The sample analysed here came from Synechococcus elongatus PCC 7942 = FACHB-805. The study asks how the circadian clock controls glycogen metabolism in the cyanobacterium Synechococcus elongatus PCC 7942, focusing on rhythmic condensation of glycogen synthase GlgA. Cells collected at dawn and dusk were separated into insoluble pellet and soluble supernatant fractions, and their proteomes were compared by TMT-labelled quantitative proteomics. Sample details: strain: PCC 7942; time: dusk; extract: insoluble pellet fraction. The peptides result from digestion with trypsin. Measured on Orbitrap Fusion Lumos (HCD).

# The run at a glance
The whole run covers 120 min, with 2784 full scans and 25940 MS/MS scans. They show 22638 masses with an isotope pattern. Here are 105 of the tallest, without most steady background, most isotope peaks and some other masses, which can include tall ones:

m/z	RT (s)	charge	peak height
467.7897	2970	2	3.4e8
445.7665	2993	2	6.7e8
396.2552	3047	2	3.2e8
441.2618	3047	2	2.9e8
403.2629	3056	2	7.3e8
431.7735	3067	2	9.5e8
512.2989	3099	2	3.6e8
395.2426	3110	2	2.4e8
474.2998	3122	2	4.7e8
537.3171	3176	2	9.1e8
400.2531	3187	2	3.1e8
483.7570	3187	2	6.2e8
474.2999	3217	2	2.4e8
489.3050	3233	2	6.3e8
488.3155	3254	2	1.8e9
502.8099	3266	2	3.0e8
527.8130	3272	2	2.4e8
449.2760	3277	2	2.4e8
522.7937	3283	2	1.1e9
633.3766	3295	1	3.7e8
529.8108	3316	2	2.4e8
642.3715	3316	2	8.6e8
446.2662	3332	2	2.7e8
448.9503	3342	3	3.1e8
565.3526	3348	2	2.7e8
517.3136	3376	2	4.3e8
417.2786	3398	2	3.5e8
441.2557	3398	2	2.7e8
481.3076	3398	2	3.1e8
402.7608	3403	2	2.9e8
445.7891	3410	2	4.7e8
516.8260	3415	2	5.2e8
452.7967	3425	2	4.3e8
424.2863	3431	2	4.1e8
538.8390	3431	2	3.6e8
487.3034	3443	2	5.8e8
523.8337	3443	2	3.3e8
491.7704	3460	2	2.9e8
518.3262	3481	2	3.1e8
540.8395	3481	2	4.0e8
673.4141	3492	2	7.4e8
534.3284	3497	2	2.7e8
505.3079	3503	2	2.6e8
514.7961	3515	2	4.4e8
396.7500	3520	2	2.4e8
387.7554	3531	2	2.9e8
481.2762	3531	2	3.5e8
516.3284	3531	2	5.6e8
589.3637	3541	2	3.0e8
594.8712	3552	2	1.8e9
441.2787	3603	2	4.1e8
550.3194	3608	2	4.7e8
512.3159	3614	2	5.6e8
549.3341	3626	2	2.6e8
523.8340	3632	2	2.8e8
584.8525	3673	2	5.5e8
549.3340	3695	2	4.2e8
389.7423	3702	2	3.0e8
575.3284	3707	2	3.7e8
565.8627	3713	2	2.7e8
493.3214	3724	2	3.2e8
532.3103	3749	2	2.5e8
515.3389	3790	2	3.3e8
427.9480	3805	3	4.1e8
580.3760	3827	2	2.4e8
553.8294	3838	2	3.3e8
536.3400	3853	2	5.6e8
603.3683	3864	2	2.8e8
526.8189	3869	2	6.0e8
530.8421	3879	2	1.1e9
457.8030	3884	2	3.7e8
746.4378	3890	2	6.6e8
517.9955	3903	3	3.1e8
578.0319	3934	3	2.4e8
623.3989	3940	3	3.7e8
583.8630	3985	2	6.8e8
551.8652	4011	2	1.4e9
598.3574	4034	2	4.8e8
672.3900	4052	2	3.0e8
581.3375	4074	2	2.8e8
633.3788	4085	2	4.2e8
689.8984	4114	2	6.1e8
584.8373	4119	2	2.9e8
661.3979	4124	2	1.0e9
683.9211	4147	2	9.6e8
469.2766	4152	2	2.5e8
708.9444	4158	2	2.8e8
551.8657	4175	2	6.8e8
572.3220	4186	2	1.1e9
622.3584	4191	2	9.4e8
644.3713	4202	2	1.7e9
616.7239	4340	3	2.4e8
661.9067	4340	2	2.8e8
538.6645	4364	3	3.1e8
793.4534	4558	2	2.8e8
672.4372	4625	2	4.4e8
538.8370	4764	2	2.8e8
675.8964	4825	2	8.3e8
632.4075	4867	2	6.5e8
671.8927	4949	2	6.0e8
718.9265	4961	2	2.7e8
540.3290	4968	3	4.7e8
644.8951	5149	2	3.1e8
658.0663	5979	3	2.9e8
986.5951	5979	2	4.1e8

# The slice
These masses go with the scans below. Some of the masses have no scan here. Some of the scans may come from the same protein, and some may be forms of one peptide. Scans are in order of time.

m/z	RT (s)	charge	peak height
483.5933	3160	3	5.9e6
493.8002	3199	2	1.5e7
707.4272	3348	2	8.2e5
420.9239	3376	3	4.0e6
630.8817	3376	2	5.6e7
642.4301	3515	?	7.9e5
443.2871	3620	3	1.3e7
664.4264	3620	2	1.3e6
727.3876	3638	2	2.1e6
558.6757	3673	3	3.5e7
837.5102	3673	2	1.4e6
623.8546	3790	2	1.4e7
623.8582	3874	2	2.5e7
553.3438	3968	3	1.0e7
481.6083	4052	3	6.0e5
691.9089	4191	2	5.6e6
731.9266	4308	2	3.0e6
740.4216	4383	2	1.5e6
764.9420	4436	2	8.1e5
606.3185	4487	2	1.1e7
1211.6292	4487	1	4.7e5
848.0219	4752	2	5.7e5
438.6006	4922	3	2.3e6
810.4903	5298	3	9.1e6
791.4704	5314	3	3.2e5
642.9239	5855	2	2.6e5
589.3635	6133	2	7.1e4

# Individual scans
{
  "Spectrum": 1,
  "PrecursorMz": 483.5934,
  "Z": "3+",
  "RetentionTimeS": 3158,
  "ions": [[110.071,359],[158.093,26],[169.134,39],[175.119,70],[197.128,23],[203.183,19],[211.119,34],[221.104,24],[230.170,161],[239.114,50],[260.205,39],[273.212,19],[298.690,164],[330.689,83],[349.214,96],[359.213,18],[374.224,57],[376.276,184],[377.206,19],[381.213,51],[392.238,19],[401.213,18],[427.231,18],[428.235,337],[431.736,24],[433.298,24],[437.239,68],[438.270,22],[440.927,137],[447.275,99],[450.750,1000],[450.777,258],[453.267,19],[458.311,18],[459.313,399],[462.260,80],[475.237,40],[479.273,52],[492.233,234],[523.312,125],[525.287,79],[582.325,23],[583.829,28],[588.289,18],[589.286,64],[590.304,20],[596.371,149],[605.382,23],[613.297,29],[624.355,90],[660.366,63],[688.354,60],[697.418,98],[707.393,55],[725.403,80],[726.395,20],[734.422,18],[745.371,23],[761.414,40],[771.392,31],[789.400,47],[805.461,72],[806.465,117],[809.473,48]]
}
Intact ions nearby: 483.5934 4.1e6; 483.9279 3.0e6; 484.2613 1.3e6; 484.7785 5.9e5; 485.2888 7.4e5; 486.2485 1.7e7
Annotated peaks:
376.276 → y(1)+ +K(+229.16)
523.312 → y(2)+ +M(+15.99)
660.366 → y(3)+ +H
330.689 → y(3)++
761.414 → y(4)+ +T
381.213 → y(4)++
479.273 → y(6)++ +PV
377.206 → b(1)+ +(+229.16)-M(+15.99)
492.233 → b(2)+ +D
589.286 → b(3)+ +P
688.354 → b(4)+ +V
789.400 → b(5)+ +T
459.313 → y(2)-CH4SO+
596.371 → y(3)-CH4SO+
298.690 → y(3)-CH4SO++
697.418 → y(4)-CH4SO+
447.275 → y(6)-CH4SO++
428.235 → b(2)-CH4SO+
525.287 → b(3)-CH4SO+
624.355 → b(4)-CH4SO+
725.403 → b(5)-CH4SO+
771.392 → b(5)-H2O+
349.214 → a(1)+
462.260 → precursor-CH4SO+++
110.071 → imm(H)
230.170 → cleaved tag
726.395 → b(5)-CH4SO+ iso1
Putative peptide: (+229.16)-M(+15.99)DPVTHM(+15.99)K(+229.16), 99%
Protein: Ribose-5-phosphate isomerase A (rpiA, Q5N3J1)

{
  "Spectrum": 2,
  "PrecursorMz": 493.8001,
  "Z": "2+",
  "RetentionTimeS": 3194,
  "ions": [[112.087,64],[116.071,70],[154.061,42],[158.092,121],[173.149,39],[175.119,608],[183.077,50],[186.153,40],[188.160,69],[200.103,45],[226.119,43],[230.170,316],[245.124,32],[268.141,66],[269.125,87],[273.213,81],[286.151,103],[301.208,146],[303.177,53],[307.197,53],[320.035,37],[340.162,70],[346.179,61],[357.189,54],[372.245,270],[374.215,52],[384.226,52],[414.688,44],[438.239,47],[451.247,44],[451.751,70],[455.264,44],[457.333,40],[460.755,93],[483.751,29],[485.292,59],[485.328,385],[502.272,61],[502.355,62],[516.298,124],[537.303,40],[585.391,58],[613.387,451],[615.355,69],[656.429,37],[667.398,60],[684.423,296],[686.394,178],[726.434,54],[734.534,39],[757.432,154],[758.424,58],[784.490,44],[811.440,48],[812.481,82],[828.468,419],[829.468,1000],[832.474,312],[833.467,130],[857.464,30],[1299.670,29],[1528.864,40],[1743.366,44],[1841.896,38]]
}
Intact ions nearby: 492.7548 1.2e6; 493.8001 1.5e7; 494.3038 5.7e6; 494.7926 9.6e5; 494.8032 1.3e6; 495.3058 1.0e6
Annotated peaks:
175.119 → y(1)+ +R
303.177 → y(2)+ +Q
374.215 → y(3)+ +A
502.272 → y(4)+ +Q
615.355 → y(5)+ +L
686.394 → y(6)+ +A
301.208 → b(1)+ +(+229.16)-A
372.245 → b(2)+ +A
485.328 → b(3)+ +L
613.387 → b(4)+ +Q
684.423 → b(5)+ +A
812.481 → b(6)+ +Q
158.092 → y(1)-NH3+
286.151 → y(2)-NH3+
357.189 → y(3)-NH3+
667.398 → b(5)-NH3+
273.213 → a(1)+
457.333 → a(3)+
585.391 → a(4)+
656.429 → a(5)+
784.490 → a(6)+
485.292 → precursor-NH3++
200.103 → int QA
384.226 → int ALQA
112.087 → imm(R-NH3)
230.170 → cleaved tag
Putative peptide: (+229.16)-AALQAQR, 99%
Protein: Large ribosomal subunit protein bL32 (rpmF, Q31PJ2)

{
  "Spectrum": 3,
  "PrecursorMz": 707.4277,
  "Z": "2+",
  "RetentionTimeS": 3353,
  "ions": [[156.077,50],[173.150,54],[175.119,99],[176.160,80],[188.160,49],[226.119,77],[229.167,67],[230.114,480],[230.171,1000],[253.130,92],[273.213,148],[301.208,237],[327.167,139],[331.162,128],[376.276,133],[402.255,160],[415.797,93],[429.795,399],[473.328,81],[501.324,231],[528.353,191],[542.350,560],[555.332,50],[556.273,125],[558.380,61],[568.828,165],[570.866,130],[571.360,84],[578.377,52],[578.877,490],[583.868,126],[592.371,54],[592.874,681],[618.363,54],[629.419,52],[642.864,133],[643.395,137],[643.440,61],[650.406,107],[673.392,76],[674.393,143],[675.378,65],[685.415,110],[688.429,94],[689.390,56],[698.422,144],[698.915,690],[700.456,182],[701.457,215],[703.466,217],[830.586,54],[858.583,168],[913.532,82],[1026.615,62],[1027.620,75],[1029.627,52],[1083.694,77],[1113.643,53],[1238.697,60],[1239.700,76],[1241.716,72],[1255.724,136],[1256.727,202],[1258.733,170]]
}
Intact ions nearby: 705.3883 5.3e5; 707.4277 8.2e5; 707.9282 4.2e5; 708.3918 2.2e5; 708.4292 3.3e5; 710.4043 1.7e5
Annotated peaks: no assignments
Putative peptide: unassigned

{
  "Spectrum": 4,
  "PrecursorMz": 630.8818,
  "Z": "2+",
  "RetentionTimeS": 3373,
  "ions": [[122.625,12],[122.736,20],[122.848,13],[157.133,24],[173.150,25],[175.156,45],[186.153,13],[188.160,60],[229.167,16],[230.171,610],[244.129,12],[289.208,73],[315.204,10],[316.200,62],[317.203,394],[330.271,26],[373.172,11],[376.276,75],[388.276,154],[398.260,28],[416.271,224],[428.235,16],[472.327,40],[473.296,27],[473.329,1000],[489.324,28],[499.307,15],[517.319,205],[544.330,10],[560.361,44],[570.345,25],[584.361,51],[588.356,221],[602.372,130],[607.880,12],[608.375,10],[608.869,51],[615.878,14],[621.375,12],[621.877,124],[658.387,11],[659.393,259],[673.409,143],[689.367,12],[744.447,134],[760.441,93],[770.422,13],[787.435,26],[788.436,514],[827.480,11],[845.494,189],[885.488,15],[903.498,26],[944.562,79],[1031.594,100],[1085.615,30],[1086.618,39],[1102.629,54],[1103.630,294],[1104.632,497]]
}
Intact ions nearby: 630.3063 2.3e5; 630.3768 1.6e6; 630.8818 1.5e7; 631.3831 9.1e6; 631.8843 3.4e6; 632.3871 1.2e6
Annotated peaks:
376.276 → y(1)+ +K(+229.16)
473.329 → y(2)+ +P
602.372 → y(3)+ +E
673.409 → y(4)+ +A
744.447 → y(5)+ +A
845.494 → y(6)+ +T
944.562 → y(7)+ +V
317.203 → b(1)+ +(+229.16)-S
416.271 → b(2)+ +V
517.319 → b(3)+ +T
588.356 → b(4)+ +A
659.393 → b(5)+ +A
788.436 → b(6)+ +E
885.488 → b(7)+ +P
584.361 → y(3)-H2O+
827.480 → y(6)-H2O+
398.260 → b(2)-H2O+
499.307 → b(3)-H2O+
570.345 → b(4)-H2O+
770.422 → b(6)-H2O+
289.208 → a(1)+
388.276 → a(2)+
489.324 → a(3)+
560.361 → a(4)+
760.441 → a(6)+
621.877 → precursor-H2O++
244.129 → int TAA
373.172 → int TAAE
230.171 → cleaved tag
Putative peptide: (+229.16)-SVTAAEPK(+229.16), 99%
Protein: Polyribonucleotide nucleotidyltransferase (pnp, Q31KE9)

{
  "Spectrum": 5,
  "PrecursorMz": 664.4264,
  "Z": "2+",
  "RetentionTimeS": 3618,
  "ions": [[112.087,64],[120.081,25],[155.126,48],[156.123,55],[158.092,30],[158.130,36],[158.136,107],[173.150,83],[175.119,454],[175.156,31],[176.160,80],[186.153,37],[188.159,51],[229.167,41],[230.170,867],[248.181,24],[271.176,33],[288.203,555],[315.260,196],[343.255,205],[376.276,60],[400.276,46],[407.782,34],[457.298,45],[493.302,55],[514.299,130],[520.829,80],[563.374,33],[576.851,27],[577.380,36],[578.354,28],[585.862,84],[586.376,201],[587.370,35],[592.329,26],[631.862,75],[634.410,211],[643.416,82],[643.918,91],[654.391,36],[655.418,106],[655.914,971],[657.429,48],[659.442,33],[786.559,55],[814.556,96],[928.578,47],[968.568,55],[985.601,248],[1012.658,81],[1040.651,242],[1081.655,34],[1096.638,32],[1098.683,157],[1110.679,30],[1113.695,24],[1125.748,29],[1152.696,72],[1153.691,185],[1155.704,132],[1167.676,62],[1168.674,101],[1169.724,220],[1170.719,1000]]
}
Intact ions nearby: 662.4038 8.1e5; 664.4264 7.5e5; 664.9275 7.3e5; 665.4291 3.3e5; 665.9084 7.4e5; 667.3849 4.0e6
Annotated peaks:
175.119 → y(1)+ +R
288.203 → y(2)+ +L
514.299 → y(4)+ +PE
928.578 → y(6)+ +GK(+229.16)
985.601 → y(7)+ +G
493.302 → y(7)++
343.255 → b(1)+ +(+229.16)-L
400.276 → b(2)+ +G
457.298 → b(3)+ +G
814.556 → b(4)+ +K(+229.16)
407.782 → b(4)++
1040.651 → b(6)+ +PE
520.829 → b(6)++
158.092 → y(1)-NH3+
271.176 → y(2)-NH3+
968.568 → y(7)-NH3+
315.260 → a(1)+
786.559 → a(4)+
1012.658 → a(6)+
655.418 → precursor-H2O++
655.914 → precursor-NH3++
112.087 → imm(R-NH3)
230.170 → cleaved tag
Putative peptide: (+229.16)-LGGK(+229.16)PELR, 99%
Protein: Ribose-5-phosphate isomerase A (rpiA, Q5N3J1)

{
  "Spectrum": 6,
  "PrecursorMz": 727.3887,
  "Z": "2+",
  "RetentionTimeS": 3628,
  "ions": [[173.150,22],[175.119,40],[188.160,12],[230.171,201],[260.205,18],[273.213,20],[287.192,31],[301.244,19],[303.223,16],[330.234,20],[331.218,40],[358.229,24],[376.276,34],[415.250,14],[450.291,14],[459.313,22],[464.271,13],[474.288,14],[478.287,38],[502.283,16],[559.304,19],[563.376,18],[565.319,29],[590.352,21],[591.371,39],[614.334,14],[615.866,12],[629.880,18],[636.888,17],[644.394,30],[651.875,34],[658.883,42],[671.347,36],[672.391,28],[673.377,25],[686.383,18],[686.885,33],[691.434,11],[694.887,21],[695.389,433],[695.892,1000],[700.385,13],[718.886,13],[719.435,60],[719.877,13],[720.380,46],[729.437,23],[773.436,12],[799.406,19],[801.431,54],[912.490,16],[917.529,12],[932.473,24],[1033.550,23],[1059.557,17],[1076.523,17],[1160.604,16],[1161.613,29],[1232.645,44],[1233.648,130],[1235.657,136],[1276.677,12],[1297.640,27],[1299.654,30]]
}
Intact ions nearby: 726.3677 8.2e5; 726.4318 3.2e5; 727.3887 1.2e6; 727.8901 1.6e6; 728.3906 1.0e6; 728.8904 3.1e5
Annotated peaks:
175.119 → y(1)+ +R
331.218 → b(1)+ +(+229.16)-T
478.287 → b(2)+ +F
591.371 → b(3)+ +I
719.435 → b(4)+ +Q
917.529 → b(6)+ +PT
671.347 → y(6)-CH4SO+
799.406 → y(7)-CH4SO+
912.490 → y(8)-CH4SO+
1059.557 → y(9)-CH4SO+
303.223 → a(1)+
450.291 → a(2)+
563.376 → a(3)+
691.434 → a(4)+
695.389 → precursor-CH4SO++
230.171 → cleaved tag
Putative peptide: (+229.16)-TFIQPTQSM(+15.99)R, 90%
Protein: Amidophosphoribosyltransferase (purF, Q55038)
Probably co-isolated: (+229.16)-GAGSGIEMM(+15.99)K(+229.16) (2+, m/z 727.89): b(2)+ 358.229, y(1)+ 376.276, b(3)+ 415.250, b(4)+ 502.283, b(5)+ 559.304, b(6)+ 672.391, b(7)+ 801.431, b(8)+ 932.473

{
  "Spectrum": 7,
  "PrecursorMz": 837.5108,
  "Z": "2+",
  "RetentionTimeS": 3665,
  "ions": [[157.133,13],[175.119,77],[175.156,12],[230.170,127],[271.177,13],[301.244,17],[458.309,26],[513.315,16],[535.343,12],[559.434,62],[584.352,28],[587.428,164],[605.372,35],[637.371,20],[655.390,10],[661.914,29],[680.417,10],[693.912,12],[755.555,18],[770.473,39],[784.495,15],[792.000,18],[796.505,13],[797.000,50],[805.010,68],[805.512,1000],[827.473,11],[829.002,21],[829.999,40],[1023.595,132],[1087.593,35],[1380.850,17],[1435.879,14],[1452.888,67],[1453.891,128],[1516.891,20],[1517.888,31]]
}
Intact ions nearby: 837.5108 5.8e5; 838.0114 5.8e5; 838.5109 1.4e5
Annotated peaks:
175.119 → y(1)+ +R
458.309 → y(4)+ +GLI
1087.593 → y(11)+
587.428 → b(1)+ +(+229.16)-K(+229.16)
535.343 → b(7)++
637.371 → b(9)++ +M(+15.99)G
693.912 → b(10)++ +L
271.177 → y(2)-NH3+
827.473 → y(9)-CH4SO+
1023.595 → y(11)-CH4SO+
559.434 → a(1)+
755.555 → a(3)+
805.512 → precursor-CH4SO++
829.002 → precursor-NH3++
230.170 → cleaved tag
Putative peptide: (+229.16)-K(+229.16)PVSGAAM(+15.99)GLIR, 99%
Protein: Polyribonucleotide nucleotidyltransferase (pnp, Q31KE9)

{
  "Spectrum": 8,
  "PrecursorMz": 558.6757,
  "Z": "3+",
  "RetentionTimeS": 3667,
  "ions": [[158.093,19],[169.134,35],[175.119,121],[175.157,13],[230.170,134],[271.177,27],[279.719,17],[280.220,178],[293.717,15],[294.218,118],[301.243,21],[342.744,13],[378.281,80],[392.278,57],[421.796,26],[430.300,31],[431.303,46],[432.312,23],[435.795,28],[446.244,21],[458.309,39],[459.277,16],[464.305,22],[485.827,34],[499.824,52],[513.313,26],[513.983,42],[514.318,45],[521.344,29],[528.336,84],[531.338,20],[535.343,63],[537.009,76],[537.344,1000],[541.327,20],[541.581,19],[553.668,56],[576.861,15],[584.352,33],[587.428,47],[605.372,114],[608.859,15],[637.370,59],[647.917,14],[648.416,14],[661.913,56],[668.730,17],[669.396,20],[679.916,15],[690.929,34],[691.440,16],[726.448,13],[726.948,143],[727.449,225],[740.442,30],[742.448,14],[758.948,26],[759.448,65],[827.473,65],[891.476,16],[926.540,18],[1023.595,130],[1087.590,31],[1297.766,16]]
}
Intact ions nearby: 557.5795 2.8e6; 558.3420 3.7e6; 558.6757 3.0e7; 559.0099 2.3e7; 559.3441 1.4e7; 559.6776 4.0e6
Same neutral mass as scan 7, in a different charge state and at about the same time. The peaks in common include that scan's b(1)+, b(7)++, b(9)++, y(1)+, y(4)+ and y(11)+.
Annotated peaks:
175.119 → y(1)+ +R
458.309 → y(4)+ +GLI
891.476 → y(9)+
446.244 → y(9)++
1087.590 → y(11)+ +PV
587.428 → b(1)+ +(+229.16)-K(+229.16)
294.218 → b(1)++
342.744 → b(2)++ +P
392.278 → b(3)++ +V
435.795 → b(4)++ +S
464.305 → b(5)++ +G
499.824 → b(6)++ +A
535.343 → b(7)++ +A
608.859 → b(8)++ +M(+15.99)
637.370 → b(9)++ +G
158.093 → y(1)-NH3+
271.177 → y(2)-NH3+
740.442 → y(8)-CH4SO+
827.473 → y(9)-CH4SO+
926.540 → y(10)-CH4SO+
1023.595 → y(11)-CH4SO+
537.344 → precursor-CH4SO+++
230.170 → cleaved tag
Putative peptide: (+229.16)-K(+229.16)PVSGAAM(+15.99)GLIR, 99%
Protein: Polyribonucleotide nucleotidyltransferase (pnp, Q31KE9)

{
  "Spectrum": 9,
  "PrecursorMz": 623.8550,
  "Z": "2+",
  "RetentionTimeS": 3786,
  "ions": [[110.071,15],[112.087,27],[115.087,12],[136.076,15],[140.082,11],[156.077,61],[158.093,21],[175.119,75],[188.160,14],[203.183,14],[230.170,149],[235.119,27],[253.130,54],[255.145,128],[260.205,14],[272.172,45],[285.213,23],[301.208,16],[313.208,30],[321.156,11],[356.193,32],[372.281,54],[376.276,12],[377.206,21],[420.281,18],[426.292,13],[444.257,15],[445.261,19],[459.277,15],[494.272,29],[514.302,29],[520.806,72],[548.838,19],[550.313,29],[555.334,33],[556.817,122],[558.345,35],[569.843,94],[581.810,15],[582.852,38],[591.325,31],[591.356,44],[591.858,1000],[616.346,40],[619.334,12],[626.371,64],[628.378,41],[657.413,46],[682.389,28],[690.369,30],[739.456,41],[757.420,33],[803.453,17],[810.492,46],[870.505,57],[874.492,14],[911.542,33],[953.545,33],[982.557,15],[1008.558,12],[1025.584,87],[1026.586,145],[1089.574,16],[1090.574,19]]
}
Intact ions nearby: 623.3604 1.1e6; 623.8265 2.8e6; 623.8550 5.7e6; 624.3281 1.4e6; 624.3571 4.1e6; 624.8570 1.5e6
Annotated peaks:
175.119 → y(1)+ +R
272.172 → y(2)+ +P
444.257 → y(4)+ +AT
628.378 → y(6)+ +AI
757.420 → y(7)+ +E
870.505 → y(8)+ +L
377.206 → b(1)+ +(+229.16)-M(+15.99)
619.334 → b(3)+ +LE
690.369 → b(4)+ +A
803.453 → b(5)+ +I
874.492 → b(6)+ +A
158.093 → y(1)-NH3+
255.145 → y(2)-NH3+
356.193 → y(3)-NH3+
426.292 → b(2)-CH4SO+
555.334 → b(3)-CH4SO+
626.371 → b(4)-CH4SO+
739.456 → b(5)-CH4SO+
810.492 → b(6)-CH4SO+
911.542 → b(7)-CH4SO+
591.858 → precursor-CH4SO++
112.087 → imm(R-NH3)
230.170 → cleaved tag
Putative peptide: (+229.16)-M(+15.99)LEAIATPR, 99%
Protein: Polyribonucleotide nucleotidyltransferase (pnp, Q31KE9)

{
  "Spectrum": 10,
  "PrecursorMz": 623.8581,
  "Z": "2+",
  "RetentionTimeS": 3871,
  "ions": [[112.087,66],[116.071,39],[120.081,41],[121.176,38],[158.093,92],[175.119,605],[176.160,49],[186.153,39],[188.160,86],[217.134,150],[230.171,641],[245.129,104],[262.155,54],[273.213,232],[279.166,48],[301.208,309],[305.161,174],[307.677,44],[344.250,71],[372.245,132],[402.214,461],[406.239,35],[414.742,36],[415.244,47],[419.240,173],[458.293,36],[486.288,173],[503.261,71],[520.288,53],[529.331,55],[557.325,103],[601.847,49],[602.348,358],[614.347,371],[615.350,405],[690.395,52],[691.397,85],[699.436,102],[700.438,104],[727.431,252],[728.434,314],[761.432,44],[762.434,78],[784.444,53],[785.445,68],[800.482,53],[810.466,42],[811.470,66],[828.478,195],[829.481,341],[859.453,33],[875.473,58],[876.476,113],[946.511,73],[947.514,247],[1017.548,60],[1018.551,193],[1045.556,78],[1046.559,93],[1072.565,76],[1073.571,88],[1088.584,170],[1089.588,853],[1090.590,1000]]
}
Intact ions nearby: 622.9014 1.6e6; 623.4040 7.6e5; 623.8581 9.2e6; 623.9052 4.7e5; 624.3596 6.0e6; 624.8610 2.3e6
Annotated peaks:
175.119 → y(1)+ +R
419.240 → y(3)+ +PF
520.288 → y(4)+ +T
690.395 → y(6)+ +GL
761.432 → y(7)+ +A
875.473 → y(8)+ +N
946.511 → y(9)+ +A
301.208 → b(1)+ +(+229.16)-A
372.245 → b(2)+ +A
486.288 → b(3)+ +N
557.325 → b(4)+ +A
614.347 → b(5)+ +G
727.431 → b(6)+ +L
828.478 → b(7)+ +T
158.093 → y(1)-NH3+
305.161 → y(2)-NH3+
402.214 → y(3)-NH3+
503.261 → y(4)-NH3+
810.466 → b(7)-H2O+
273.213 → a(1)+
344.250 → a(2)+
458.293 → a(3)+
529.331 → a(4)+
699.436 → a(6)+
800.482 → a(7)+
615.350 → precursor-NH3++
217.134 → int PF-CO
245.129 → int PF
112.087 → imm(R-NH3)
120.081 → imm(F)
230.171 → cleaved tag
Putative peptide: (+229.16)-AANAGLTPFR, 99%
Protein: Uncharacterized protein mut3D (mut3D, O05160)

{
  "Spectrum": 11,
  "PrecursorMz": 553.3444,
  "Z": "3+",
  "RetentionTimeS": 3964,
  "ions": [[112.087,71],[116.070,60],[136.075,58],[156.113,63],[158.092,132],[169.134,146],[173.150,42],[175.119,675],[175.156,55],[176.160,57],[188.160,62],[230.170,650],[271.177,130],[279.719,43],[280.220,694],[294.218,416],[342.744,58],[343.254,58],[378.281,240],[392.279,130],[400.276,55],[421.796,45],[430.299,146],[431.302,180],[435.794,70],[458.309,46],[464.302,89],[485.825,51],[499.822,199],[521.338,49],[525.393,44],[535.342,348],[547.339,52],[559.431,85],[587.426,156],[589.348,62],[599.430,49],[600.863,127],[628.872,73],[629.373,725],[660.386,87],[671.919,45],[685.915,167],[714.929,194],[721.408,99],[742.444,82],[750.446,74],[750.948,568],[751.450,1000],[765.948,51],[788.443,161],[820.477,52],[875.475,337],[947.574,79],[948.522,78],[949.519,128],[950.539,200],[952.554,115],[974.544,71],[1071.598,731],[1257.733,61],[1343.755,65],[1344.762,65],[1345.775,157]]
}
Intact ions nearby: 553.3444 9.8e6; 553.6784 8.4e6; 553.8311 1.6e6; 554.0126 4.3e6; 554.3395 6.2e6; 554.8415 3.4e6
Against scan 8, this peptide measures about 15.99 Da lighter. Recurring here: scan 8's b(2)++, b(3)++, b(4)++, b(5)++, b(6)++, b(7)++, y(1)+ and y(4)+. Moved by the same mass, divided by the ion's charge: that scan's b(8)++ to 600.863, b(9)++ to 629.373, y(9)+ to 875.475, y(11)+ to 1071.598.
Annotated peaks:
175.119 → y(1)+ +R
458.309 → y(4)+ +GLI
589.348 → y(5)+ +M
660.386 → y(6)+ +A
788.443 → y(8)+ +GA
875.475 → y(9)+ +S
974.544 → y(10)+ +V
1071.598 → y(11)+ +P
587.426 → b(1)+ +(+229.16)-K(+229.16)
294.218 → b(1)++
342.744 → b(2)++ +P
392.279 → b(3)++ +V
435.794 → b(4)++ +S
464.302 → b(5)++ +G
499.822 → b(6)++ +A
535.342 → b(7)++ +A
600.863 → b(8)++ +M
1257.733 → b(9)+ +G
629.373 → b(9)++
685.915 → b(10)++ +L
158.092 → y(1)-NH3+
271.177 → y(2)-NH3+
559.431 → a(1)+
547.339 → precursor-H2O+++
112.087 → imm(R-NH3)
230.170 → cleaved tag
Putative peptide: (+229.16)-K(+229.16)PVSGAAMGLIR, 99%
Protein: Polyribonucleotide nucleotidyltransferase (pnp, Q31KE9)

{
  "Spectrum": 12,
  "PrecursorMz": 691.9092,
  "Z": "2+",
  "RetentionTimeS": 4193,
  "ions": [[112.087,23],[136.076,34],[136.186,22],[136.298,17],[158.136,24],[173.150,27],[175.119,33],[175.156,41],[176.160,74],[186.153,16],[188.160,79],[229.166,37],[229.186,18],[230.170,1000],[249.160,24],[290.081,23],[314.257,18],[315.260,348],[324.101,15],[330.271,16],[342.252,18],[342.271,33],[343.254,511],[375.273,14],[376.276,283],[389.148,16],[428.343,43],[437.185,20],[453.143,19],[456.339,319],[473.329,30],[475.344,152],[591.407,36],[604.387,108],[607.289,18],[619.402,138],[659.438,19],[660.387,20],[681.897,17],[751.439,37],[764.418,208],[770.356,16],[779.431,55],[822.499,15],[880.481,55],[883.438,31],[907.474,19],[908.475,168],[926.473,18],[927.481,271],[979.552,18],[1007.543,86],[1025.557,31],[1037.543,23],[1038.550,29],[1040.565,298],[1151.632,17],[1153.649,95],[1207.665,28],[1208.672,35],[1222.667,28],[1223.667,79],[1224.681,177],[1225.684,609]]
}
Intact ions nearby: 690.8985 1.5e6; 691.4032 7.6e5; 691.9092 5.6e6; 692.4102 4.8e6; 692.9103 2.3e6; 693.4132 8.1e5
Annotated peaks:
376.276 → y(1)+ +K(+229.16)
475.344 → y(2)+ +V
604.387 → y(3)+ +E
764.418 → y(4)+ +C(+57.02)
927.481 → y(5)+ +Y
1040.565 → y(6)+ +L
343.254 → b(1)+ +(+229.16)-I
456.339 → b(2)+ +L
619.402 → b(3)+ +Y
779.431 → b(4)+ +C(+57.02)
908.475 → b(5)+ +E
1007.543 → b(6)+ +V
315.260 → a(1)+
428.343 → a(2)+
591.407 → a(3)+
751.439 → a(4)+
880.481 → a(5)+
979.552 → a(6)+
290.081 → int C(+57.02)E
324.101 → int YC(+57.02)
389.148 → int C(+57.02)EV
437.185 → int LYC(+57.02)
453.143 → int YC(+57.02)E
136.076 → imm(Y)
230.170 → cleaved tag
Putative peptide: (+229.16)-ILYC(+57.02)EVK(+229.16), 99%
Protein: SynR (synR, Q31KD0)

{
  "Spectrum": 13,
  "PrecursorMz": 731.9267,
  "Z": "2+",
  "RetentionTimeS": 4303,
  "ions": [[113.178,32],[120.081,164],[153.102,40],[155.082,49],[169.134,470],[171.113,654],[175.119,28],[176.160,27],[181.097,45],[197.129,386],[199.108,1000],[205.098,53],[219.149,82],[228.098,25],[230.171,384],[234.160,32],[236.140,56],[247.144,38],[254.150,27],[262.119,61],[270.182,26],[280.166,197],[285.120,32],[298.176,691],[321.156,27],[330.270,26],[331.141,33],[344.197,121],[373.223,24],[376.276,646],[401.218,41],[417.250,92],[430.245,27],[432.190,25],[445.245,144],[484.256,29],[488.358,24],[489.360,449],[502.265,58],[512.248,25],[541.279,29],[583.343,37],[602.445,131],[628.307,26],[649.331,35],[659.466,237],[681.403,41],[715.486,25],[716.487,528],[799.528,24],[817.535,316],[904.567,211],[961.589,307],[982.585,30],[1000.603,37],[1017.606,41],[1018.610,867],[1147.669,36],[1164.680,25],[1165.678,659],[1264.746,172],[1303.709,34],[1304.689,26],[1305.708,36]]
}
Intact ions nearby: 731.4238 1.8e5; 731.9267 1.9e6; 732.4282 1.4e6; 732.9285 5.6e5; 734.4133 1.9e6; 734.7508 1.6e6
Annotated peaks:
376.276 → y(1)+ +K(+229.16)
489.360 → y(2)+ +L
602.445 → y(3)+ +L
659.466 → y(4)+ +G
716.487 → y(5)+ +G
817.535 → y(6)+ +T
904.567 → y(7)+ +S
961.589 → y(8)+ +G
1018.610 → y(9)+ +G
1165.678 → y(10)+ +F
583.343 → y(10)++
1264.746 → y(11)+ +V
681.403 → y(12)++ +P
199.108 → b(2)+ +TP
298.176 → b(3)+ +V
445.245 → b(4)+ +F
502.265 → b(5)+ +G
799.528 → y(6)-H2O+
1000.603 → y(9)-H2O+
1147.669 → y(10)-H2O+
181.097 → b(2)-H2O+
280.166 → b(3)-H2O+
484.256 → b(5)-H2O+
541.279 → b(6)-H2O+
628.307 → b(7)-H2O+
171.113 → a(2)+
270.182 → a(3)+
417.250 → a(4)+
169.134 → int PV-CO
197.129 → int PV
205.098 → int FG
219.149 → int VF-CO
247.144 → int VF
262.119 → int FGG
344.197 → int PVF
401.218 → int PVFG
120.081 → imm(F)
230.171 → cleaved tag
Putative peptide: TPVFGGSTGGLLK(+229.16), 99%
Protein: Photosystem I reaction center subunit II (psaD, P23076)

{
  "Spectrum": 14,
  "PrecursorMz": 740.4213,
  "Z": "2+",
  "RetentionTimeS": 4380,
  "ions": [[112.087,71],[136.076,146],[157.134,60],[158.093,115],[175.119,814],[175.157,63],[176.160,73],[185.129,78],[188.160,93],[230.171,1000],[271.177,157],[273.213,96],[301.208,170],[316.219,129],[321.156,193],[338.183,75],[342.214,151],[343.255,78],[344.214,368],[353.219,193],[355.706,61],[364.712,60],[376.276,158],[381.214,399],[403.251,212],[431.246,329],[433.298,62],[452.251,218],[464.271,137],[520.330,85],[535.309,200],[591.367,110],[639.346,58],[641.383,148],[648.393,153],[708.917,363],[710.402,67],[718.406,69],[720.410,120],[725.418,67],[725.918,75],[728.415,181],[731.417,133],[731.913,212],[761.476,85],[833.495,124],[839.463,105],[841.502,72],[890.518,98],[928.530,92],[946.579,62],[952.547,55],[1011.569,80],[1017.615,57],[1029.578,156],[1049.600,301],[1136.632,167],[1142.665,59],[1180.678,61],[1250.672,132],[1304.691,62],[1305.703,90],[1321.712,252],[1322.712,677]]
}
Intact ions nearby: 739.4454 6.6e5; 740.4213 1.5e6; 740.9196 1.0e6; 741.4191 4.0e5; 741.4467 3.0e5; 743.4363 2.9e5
Annotated peaks:
175.119 → y(1)+ +R
338.183 → y(2)+ +Y
639.346 → y(5)+ +STI
839.463 → y(7)+ +SL
952.547 → y(8)+ +I
1049.600 → y(9)+ +P
1136.632 → y(10)+ +S
344.214 → b(1)+ +(+229.16)-N
431.246 → b(2)+ +S
641.383 → b(4)+ +PI
728.415 → b(5)+ +S
841.502 → b(6)+ +L
928.530 → b(7)+ +S
1029.578 → b(8)+ +T
1142.665 → b(9)+ +I
158.093 → y(1)-NH3+
321.156 → y(2)-NH3+
710.402 → b(5)-H2O+
1011.569 → b(8)-H2O+
316.219 → a(1)+
403.251 → a(2)+
731.417 → precursor-H2O++
731.913 → precursor-NH3++
112.087 → imm(R-NH3)
136.076 → imm(Y)
230.171 → cleaved tag
Putative peptide: (+229.16)-NSPISLSTIYR, 99%
Protein: Ferric uptake regulation protein (fur, Q55244)

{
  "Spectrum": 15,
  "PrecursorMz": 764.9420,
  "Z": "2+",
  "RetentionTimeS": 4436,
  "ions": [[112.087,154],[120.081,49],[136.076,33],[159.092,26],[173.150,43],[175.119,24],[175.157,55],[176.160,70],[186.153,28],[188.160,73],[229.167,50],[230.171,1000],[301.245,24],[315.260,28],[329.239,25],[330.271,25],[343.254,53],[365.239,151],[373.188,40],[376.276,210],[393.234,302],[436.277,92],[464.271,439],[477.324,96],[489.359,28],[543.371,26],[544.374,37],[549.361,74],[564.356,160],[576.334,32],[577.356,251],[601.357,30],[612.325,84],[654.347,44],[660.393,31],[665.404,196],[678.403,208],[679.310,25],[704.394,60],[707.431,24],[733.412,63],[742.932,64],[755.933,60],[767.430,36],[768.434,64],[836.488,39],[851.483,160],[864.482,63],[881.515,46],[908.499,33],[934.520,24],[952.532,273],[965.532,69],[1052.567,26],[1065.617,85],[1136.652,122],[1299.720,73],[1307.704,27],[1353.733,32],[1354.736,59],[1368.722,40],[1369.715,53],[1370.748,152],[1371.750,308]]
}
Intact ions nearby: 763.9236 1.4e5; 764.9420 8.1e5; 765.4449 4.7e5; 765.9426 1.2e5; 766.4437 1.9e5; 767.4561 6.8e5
Annotated peaks:
376.276 → y(1)+ +K(+229.16)
477.324 → y(2)+ +T
564.356 → y(3)+ +S
665.404 → y(4)+ +T
851.483 → y(5)+ +W
952.532 → y(6)+ +T
1065.617 → y(7)+ +I
1136.652 → y(8)+ +A
393.234 → b(1)+ +(+229.16)-Y
464.271 → b(2)+ +A
577.356 → b(3)+ +I
678.403 → b(4)+ +T
864.482 → b(5)+ +W
965.532 → b(6)+ +T
1052.567 → b(7)+ +S
934.520 → y(6)-H2O+
660.393 → b(4)-H2O+
365.239 → a(1)+
436.277 → a(2)+
549.361 → a(3)+
836.488 → a(5)+
755.933 → precursor-H2O++
136.076 → imm(Y)
159.092 → imm(W)
230.171 → cleaved tag
Putative peptide: (+229.16)-YAITWTSTK(+229.16), 99%
Protein: Photosystem I reaction center subunit II (psaD, P23076)

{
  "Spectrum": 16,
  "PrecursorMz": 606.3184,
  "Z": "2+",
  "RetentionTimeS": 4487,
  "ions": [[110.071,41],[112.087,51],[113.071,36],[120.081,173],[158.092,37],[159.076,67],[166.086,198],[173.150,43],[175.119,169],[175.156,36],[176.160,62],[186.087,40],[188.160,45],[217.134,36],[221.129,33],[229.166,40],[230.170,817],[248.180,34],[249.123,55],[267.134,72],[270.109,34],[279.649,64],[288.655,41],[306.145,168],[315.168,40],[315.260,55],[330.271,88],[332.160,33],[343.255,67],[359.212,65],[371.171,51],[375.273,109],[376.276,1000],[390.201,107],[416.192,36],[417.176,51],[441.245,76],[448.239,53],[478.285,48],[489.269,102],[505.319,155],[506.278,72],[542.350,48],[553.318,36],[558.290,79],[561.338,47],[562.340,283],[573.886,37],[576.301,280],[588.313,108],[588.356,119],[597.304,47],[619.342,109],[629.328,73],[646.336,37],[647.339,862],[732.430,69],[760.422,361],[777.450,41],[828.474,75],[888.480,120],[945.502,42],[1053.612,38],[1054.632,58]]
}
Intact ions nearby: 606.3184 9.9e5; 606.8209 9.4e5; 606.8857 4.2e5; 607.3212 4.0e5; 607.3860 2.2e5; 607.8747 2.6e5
Annotated peaks:
166.086 → y(1)+ +F
267.134 → y(2)+ +T
390.201 → b(1)+ +(+229.16)-C(+57.02)
489.269 → b(2)+ +V
576.301 → b(3)+ +S
647.339 → b(4)+ +A
760.422 → b(5)+ +L
888.480 → b(6)+ +Q
945.502 → b(7)+ +G
249.123 → y(2)-H2O+
306.145 → y(3)-H2O+
558.290 → b(3)-H2O+
629.328 → b(4)-H2O+
619.342 → a(4)+
732.430 → a(5)+
120.081 → imm(F)
230.170 → cleaved tag
Putative peptide: (+229.16)-C(+57.02)VSALQGTF, 99%
Protein: Isoleucine--tRNA ligase (ileS, Q5N1G1)

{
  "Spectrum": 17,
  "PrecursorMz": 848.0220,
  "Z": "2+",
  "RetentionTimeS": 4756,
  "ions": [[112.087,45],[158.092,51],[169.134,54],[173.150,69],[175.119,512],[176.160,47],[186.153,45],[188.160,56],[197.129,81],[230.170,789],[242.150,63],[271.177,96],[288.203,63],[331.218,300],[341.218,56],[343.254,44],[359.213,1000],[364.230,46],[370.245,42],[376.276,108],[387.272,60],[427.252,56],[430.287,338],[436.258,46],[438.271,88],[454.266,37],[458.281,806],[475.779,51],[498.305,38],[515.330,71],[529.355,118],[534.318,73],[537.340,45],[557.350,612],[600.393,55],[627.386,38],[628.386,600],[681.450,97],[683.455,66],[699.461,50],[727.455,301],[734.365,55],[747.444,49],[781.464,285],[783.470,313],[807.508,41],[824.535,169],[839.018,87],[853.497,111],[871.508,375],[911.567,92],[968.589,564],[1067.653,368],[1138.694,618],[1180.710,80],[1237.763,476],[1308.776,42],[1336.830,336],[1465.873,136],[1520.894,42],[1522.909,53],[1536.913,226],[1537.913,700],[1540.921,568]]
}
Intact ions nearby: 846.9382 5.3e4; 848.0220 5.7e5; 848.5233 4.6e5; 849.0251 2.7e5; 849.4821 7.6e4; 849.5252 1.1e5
Annotated peaks:
175.119 → y(1)+ +R
288.203 → y(2)+ +I
387.272 → y(3)+ +V
515.330 → y(4)+ +Q
824.535 → y(7)+ +PVL
911.567 → y(8)+ +S
1138.694 → y(11)+ +AVG
1237.763 → y(12)+ +V
1336.830 → y(13)+ +V
359.213 → b(1)+ +(+229.16)-E
458.281 → b(2)+ +V
557.350 → b(3)+ +V
628.386 → b(4)+ +A
727.455 → b(5)+ +V
871.508 → b(7)+ +GS
1180.710 → b(10)+ +PVL
1308.776 → b(11)+ +Q
158.092 → y(1)-NH3+
271.177 → y(2)-NH3+
370.245 → y(3)-NH3+
498.305 → y(4)-NH3+
807.508 → y(7)-NH3+
853.497 → b(7)-H2O+
331.218 → a(1)+
430.287 → a(2)+
529.355 → a(3)+
600.393 → a(4)+
699.461 → a(5)+
839.018 → precursor-H2O++
169.134 → int PV-CO
197.129 → int PV
242.150 → int LQ
341.218 → int VLQ
438.271 → int PVLQ
537.340 → int PVLQV
112.087 → imm(R-NH3)
230.170 → cleaved tag
Putative peptide: (+229.16)-EVVAVGSPVLQVIR, 99%
Protein: Dephospho-CoA kinase (coaE, Q31RL4)

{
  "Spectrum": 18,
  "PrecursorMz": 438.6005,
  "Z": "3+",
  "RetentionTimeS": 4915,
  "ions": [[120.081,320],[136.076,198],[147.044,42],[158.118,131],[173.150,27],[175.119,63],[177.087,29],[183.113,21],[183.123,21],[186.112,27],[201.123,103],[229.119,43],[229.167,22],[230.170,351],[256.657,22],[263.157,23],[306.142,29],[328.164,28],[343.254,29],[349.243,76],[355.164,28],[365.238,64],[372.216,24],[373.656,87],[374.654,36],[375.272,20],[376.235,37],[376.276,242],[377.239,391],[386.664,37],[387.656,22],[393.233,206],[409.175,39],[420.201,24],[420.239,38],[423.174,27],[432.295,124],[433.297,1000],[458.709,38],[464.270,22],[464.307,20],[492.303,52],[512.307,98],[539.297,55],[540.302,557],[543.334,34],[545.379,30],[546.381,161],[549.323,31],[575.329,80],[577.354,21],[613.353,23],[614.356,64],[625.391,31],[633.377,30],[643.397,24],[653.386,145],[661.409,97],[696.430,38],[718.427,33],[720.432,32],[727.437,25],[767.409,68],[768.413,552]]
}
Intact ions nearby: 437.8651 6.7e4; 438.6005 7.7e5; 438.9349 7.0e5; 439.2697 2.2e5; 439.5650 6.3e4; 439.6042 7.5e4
Annotated peaks:
376.276 → y(1)+ +K(+229.16)
433.297 → y(2)+ +G
546.381 → y(3)+ +I
661.409 → y(4)+ +D
377.239 → b(1)+ +(+229.16)-F
540.302 → b(2)+ +Y
653.386 → b(3)+ +L
768.413 → b(4)+ +D
643.397 → y(4)-H2O+
349.243 → a(1)+
512.307 → a(2)+
625.391 → a(3)+
201.123 → int LD-CO
229.119 → int LD
120.081 → imm(F)
136.076 → imm(Y)
230.170 → cleaved tag
Putative peptide: (+229.16)-FYLDIGK(+229.16), 55% or (+229.16)-FYLDLGK(+229.16), 40%
Protein: Isoleucine--tRNA ligase (ileS, Q5N1G1)

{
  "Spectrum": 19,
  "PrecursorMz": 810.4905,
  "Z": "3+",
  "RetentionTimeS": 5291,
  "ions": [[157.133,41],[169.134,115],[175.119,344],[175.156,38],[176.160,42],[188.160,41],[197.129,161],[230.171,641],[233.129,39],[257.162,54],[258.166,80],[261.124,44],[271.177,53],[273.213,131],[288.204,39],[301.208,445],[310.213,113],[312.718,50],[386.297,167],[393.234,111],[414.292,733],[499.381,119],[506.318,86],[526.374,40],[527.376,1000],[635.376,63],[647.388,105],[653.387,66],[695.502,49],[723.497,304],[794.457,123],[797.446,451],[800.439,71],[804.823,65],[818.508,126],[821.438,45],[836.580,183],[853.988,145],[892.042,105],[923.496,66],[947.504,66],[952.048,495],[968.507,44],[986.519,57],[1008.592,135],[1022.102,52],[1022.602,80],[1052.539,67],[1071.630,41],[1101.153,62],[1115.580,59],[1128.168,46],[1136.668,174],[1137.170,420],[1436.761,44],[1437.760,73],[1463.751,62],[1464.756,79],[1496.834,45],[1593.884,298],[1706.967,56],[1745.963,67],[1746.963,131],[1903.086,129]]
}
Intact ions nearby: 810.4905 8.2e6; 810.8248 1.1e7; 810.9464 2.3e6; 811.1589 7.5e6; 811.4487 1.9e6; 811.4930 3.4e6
Annotated peaks:
175.119 → y(1)+ +R
288.204 → y(2)+ +I
647.388 → y(5)+ +PYV
794.457 → y(6)+ +F
923.496 → y(7)+ +E
1052.539 → y(8)+ +E
1496.834 → y(10)+ +SK(+229.16)
1593.884 → y(11)+ +P
797.446 → y(11)++
1706.967 → y(12)+ +L
853.988 → y(12)++
1903.086 → y(14)+ +PV
952.048 → y(14)++
1008.592 → y(15)++ +L
301.208 → b(1)+ +(+229.16)-A
414.292 → b(2)+ +L
527.376 → b(3)+ +L
723.497 → b(5)+ +PV
836.580 → b(6)+ +L
818.508 → b(11)++
892.042 → b(12)++ +F
1022.102 → b(14)++ +PY
1071.630 → b(15)++ +V
1128.168 → b(16)++ +I
271.177 → y(2)-NH3+
273.213 → a(1)+
386.297 → a(2)+
499.381 → a(3)+
695.502 → a(5)+
804.823 → precursor-NH3+++
169.134 → int PV-CO
197.129 → int PV
233.129 → int PY-CO
261.124 → int PY
310.213 → int LPV
800.439 → int PSK(+229.16)EE
947.504 → int PSK(+229.16)EEF
230.171 → cleaved tag
1022.602 → b(14)++ iso1
Putative peptide: (+229.16)-ALLPVLPSK(+229.16)EEFPYVIR, 99%
Protein: Polyribonucleotide nucleotidyltransferase (pnp, Q31KE9)
Probably co-isolated: (+229.16)-YLFFADVC(+57.02)K(+229.16) (2+, m/z 810.95): b(2)+ 506.318, y(3)+ 635.376, b(3)+ 653.387, y(5)+ 821.438, y(6)+ 968.507, b(6)+ 986.519, y(7)+ 1115.580

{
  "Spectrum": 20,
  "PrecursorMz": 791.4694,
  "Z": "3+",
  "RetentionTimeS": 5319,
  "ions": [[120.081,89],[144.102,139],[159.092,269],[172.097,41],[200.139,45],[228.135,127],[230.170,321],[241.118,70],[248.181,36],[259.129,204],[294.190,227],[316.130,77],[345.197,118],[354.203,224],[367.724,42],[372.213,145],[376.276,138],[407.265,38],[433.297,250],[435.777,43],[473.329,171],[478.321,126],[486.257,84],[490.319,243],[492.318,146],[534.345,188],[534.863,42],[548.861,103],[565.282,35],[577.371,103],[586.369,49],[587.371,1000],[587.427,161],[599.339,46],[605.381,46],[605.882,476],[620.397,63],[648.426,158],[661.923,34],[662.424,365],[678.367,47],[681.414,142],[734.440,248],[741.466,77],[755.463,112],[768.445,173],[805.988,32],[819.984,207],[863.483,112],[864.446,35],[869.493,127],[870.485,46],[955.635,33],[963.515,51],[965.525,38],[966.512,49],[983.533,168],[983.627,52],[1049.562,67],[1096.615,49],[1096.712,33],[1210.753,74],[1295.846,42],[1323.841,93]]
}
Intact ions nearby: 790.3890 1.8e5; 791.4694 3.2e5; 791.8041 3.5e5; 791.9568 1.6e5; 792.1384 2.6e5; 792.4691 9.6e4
Annotated peaks:
376.276 → y(1)+ +K(+229.16)
433.297 → y(2)+ +G
490.319 → y(3)+ +G
587.371 → y(4)+ +P
294.190 → y(4)++
734.440 → y(5)+ +F
367.724 → y(5)++
863.483 → y(6)+ +E
1049.562 → y(7)+ +W
587.427 → b(1)+ +(+229.16)-K(+229.16)
407.265 → b(3)++ +PE
435.777 → b(4)++ +G
983.627 → b(5)+ +L
492.318 → b(5)++
1096.712 → b(6)+ +L
548.861 → b(6)++
577.371 → b(7)++ +G
1210.753 → b(8)+ +G
605.882 → b(8)++
1323.841 → b(9)+ +L
662.424 → b(9)++
755.463 → b(10)++ +W
819.984 → b(11)++ +E
955.635 → a(5)+
1295.846 → a(9)+
228.135 → int LGG
316.130 → int WE
120.081 → imm(F)
159.092 → imm(W)
230.170 → cleaved tag
Putative peptide: (+229.16)-K(+229.16)PEGLLGGLWEFPGGK(+229.16), 99%
Protein: Adenine DNA glycosylase (Synpcc7942_0673, Q31QG4)

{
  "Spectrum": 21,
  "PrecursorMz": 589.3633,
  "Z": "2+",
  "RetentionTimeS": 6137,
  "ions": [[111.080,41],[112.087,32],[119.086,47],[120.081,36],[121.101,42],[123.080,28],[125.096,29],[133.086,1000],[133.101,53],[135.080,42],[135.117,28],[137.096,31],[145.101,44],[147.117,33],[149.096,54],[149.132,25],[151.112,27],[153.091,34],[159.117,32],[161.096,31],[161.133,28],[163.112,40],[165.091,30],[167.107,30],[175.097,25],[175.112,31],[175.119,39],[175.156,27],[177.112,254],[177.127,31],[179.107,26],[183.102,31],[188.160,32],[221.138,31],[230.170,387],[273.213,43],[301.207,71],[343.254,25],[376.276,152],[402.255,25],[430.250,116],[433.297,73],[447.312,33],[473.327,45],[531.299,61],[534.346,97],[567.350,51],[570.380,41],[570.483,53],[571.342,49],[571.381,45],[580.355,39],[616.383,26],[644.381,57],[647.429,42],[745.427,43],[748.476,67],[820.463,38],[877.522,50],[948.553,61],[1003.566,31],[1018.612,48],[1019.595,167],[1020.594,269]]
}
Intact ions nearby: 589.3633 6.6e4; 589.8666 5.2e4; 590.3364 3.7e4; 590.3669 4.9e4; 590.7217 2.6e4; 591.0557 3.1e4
Annotated peaks:
376.276 → y(1)+ +K(+229.16)
433.297 → y(2)+ +G
534.346 → y(3)+ +T
647.429 → y(4)+ +L
748.476 → y(5)+ +T
877.522 → y(6)+ +E
301.207 → b(1)+ +(+229.16)-A
430.250 → b(2)+ +E
531.299 → b(3)+ +T
644.381 → b(4)+ +L
745.427 → b(5)+ +T
273.213 → a(1)+
402.255 → a(2)+
616.383 → a(4)+
580.355 → precursor-H2O++
230.170 → cleaved tag
Putative peptide: (+229.16)-AETLTGK(+229.16), 99%
Protein: Photosystem I reaction center subunit II (psaD, P23076)

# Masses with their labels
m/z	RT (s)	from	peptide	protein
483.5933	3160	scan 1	(+229.16)-M(+15.99)DPVTHM(+15.99)K(+229.16)	rpiA
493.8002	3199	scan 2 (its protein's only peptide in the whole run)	(+229.16)-AALQAQR	rpmF (rests on one peptide)
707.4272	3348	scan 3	no label	-
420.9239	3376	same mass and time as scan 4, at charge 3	(+229.16)-SVTAAEPK(+229.16)	pnp
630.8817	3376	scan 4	(+229.16)-SVTAAEPK(+229.16)	pnp
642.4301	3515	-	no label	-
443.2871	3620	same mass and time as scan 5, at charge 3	(+229.16)-LGGK(+229.16)PELR	rpiA
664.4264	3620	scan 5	(+229.16)-LGGK(+229.16)PELR	rpiA
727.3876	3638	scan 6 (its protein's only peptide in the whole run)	(+229.16)-TFIQPTQSM(+15.99)R	purF (rests on one peptide)
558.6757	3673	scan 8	(+229.16)-K(+229.16)PVSGAAM(+15.99)GLIR	pnp
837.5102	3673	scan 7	(+229.16)-K(+229.16)PVSGAAM(+15.99)GLIR	pnp
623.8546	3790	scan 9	(+229.16)-M(+15.99)LEAIATPR	pnp
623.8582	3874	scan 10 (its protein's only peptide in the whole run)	(+229.16)-AANAGLTPFR	mut3D (rests on one peptide)
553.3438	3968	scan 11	(+229.16)-K(+229.16)PVSGAAMGLIR	pnp
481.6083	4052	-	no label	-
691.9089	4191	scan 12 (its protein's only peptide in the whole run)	(+229.16)-ILYC(+57.02)EVK(+229.16)	synR (rests on one peptide)
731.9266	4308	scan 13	TPVFGGSTGGLLK(+229.16)	psaD
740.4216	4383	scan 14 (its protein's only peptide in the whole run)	(+229.16)-NSPISLSTIYR	fur (rests on one peptide)
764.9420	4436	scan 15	(+229.16)-YAITWTSTK(+229.16)	psaD
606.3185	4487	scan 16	(+229.16)-C(+57.02)VSALQGTF	ileS
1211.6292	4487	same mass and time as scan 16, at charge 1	(+229.16)-C(+57.02)VSALQGTF	ileS
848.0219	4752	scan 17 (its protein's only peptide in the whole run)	(+229.16)-EVVAVGSPVLQVIR	coaE (rests on one peptide)
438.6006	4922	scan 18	(+229.16)-FYLDIGK(+229.16) (I or L uncertain)	ileS
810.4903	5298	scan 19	(+229.16)-ALLPVLPSK(+229.16)EEFPYVIR	pnp
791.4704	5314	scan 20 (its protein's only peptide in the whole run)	(+229.16)-K(+229.16)PEGLLGGLWEFPGGK(+229.16)	Adenine DNA glycosylase (Q31QG4) (rests on one peptide)
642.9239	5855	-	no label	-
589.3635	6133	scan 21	(+229.16)-AETLTGK(+229.16)	psaD

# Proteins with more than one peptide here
- Scans 1 and 5: 2 peptides of Ribose-5-phosphate isomerase A (rpiA, Q5N3J1). These scans cover residues 1-8 and 156-163 of its 232 residues.
- Scans 4, 7, 8, 9, 11 and 19: 4 peptides of Polyribonucleotide nucleotidyltransferase (pnp, Q31KE9). These scans cover residues 292-299, 419-435, 468-479 and 546-554 of its 716 residues.
- Scans 13, 15 and 21: 3 peptides of Photosystem I reaction center subunit II (psaD, P23076). These scans cover residues 2-21 and 29-37 of its 142 residues.
- Scans 16 and 18: 2 peptides of Isoleucine--tRNA ligase (ileS, Q5N1G1). These scans cover residues 738-744 and 946-954 of its 954 residues.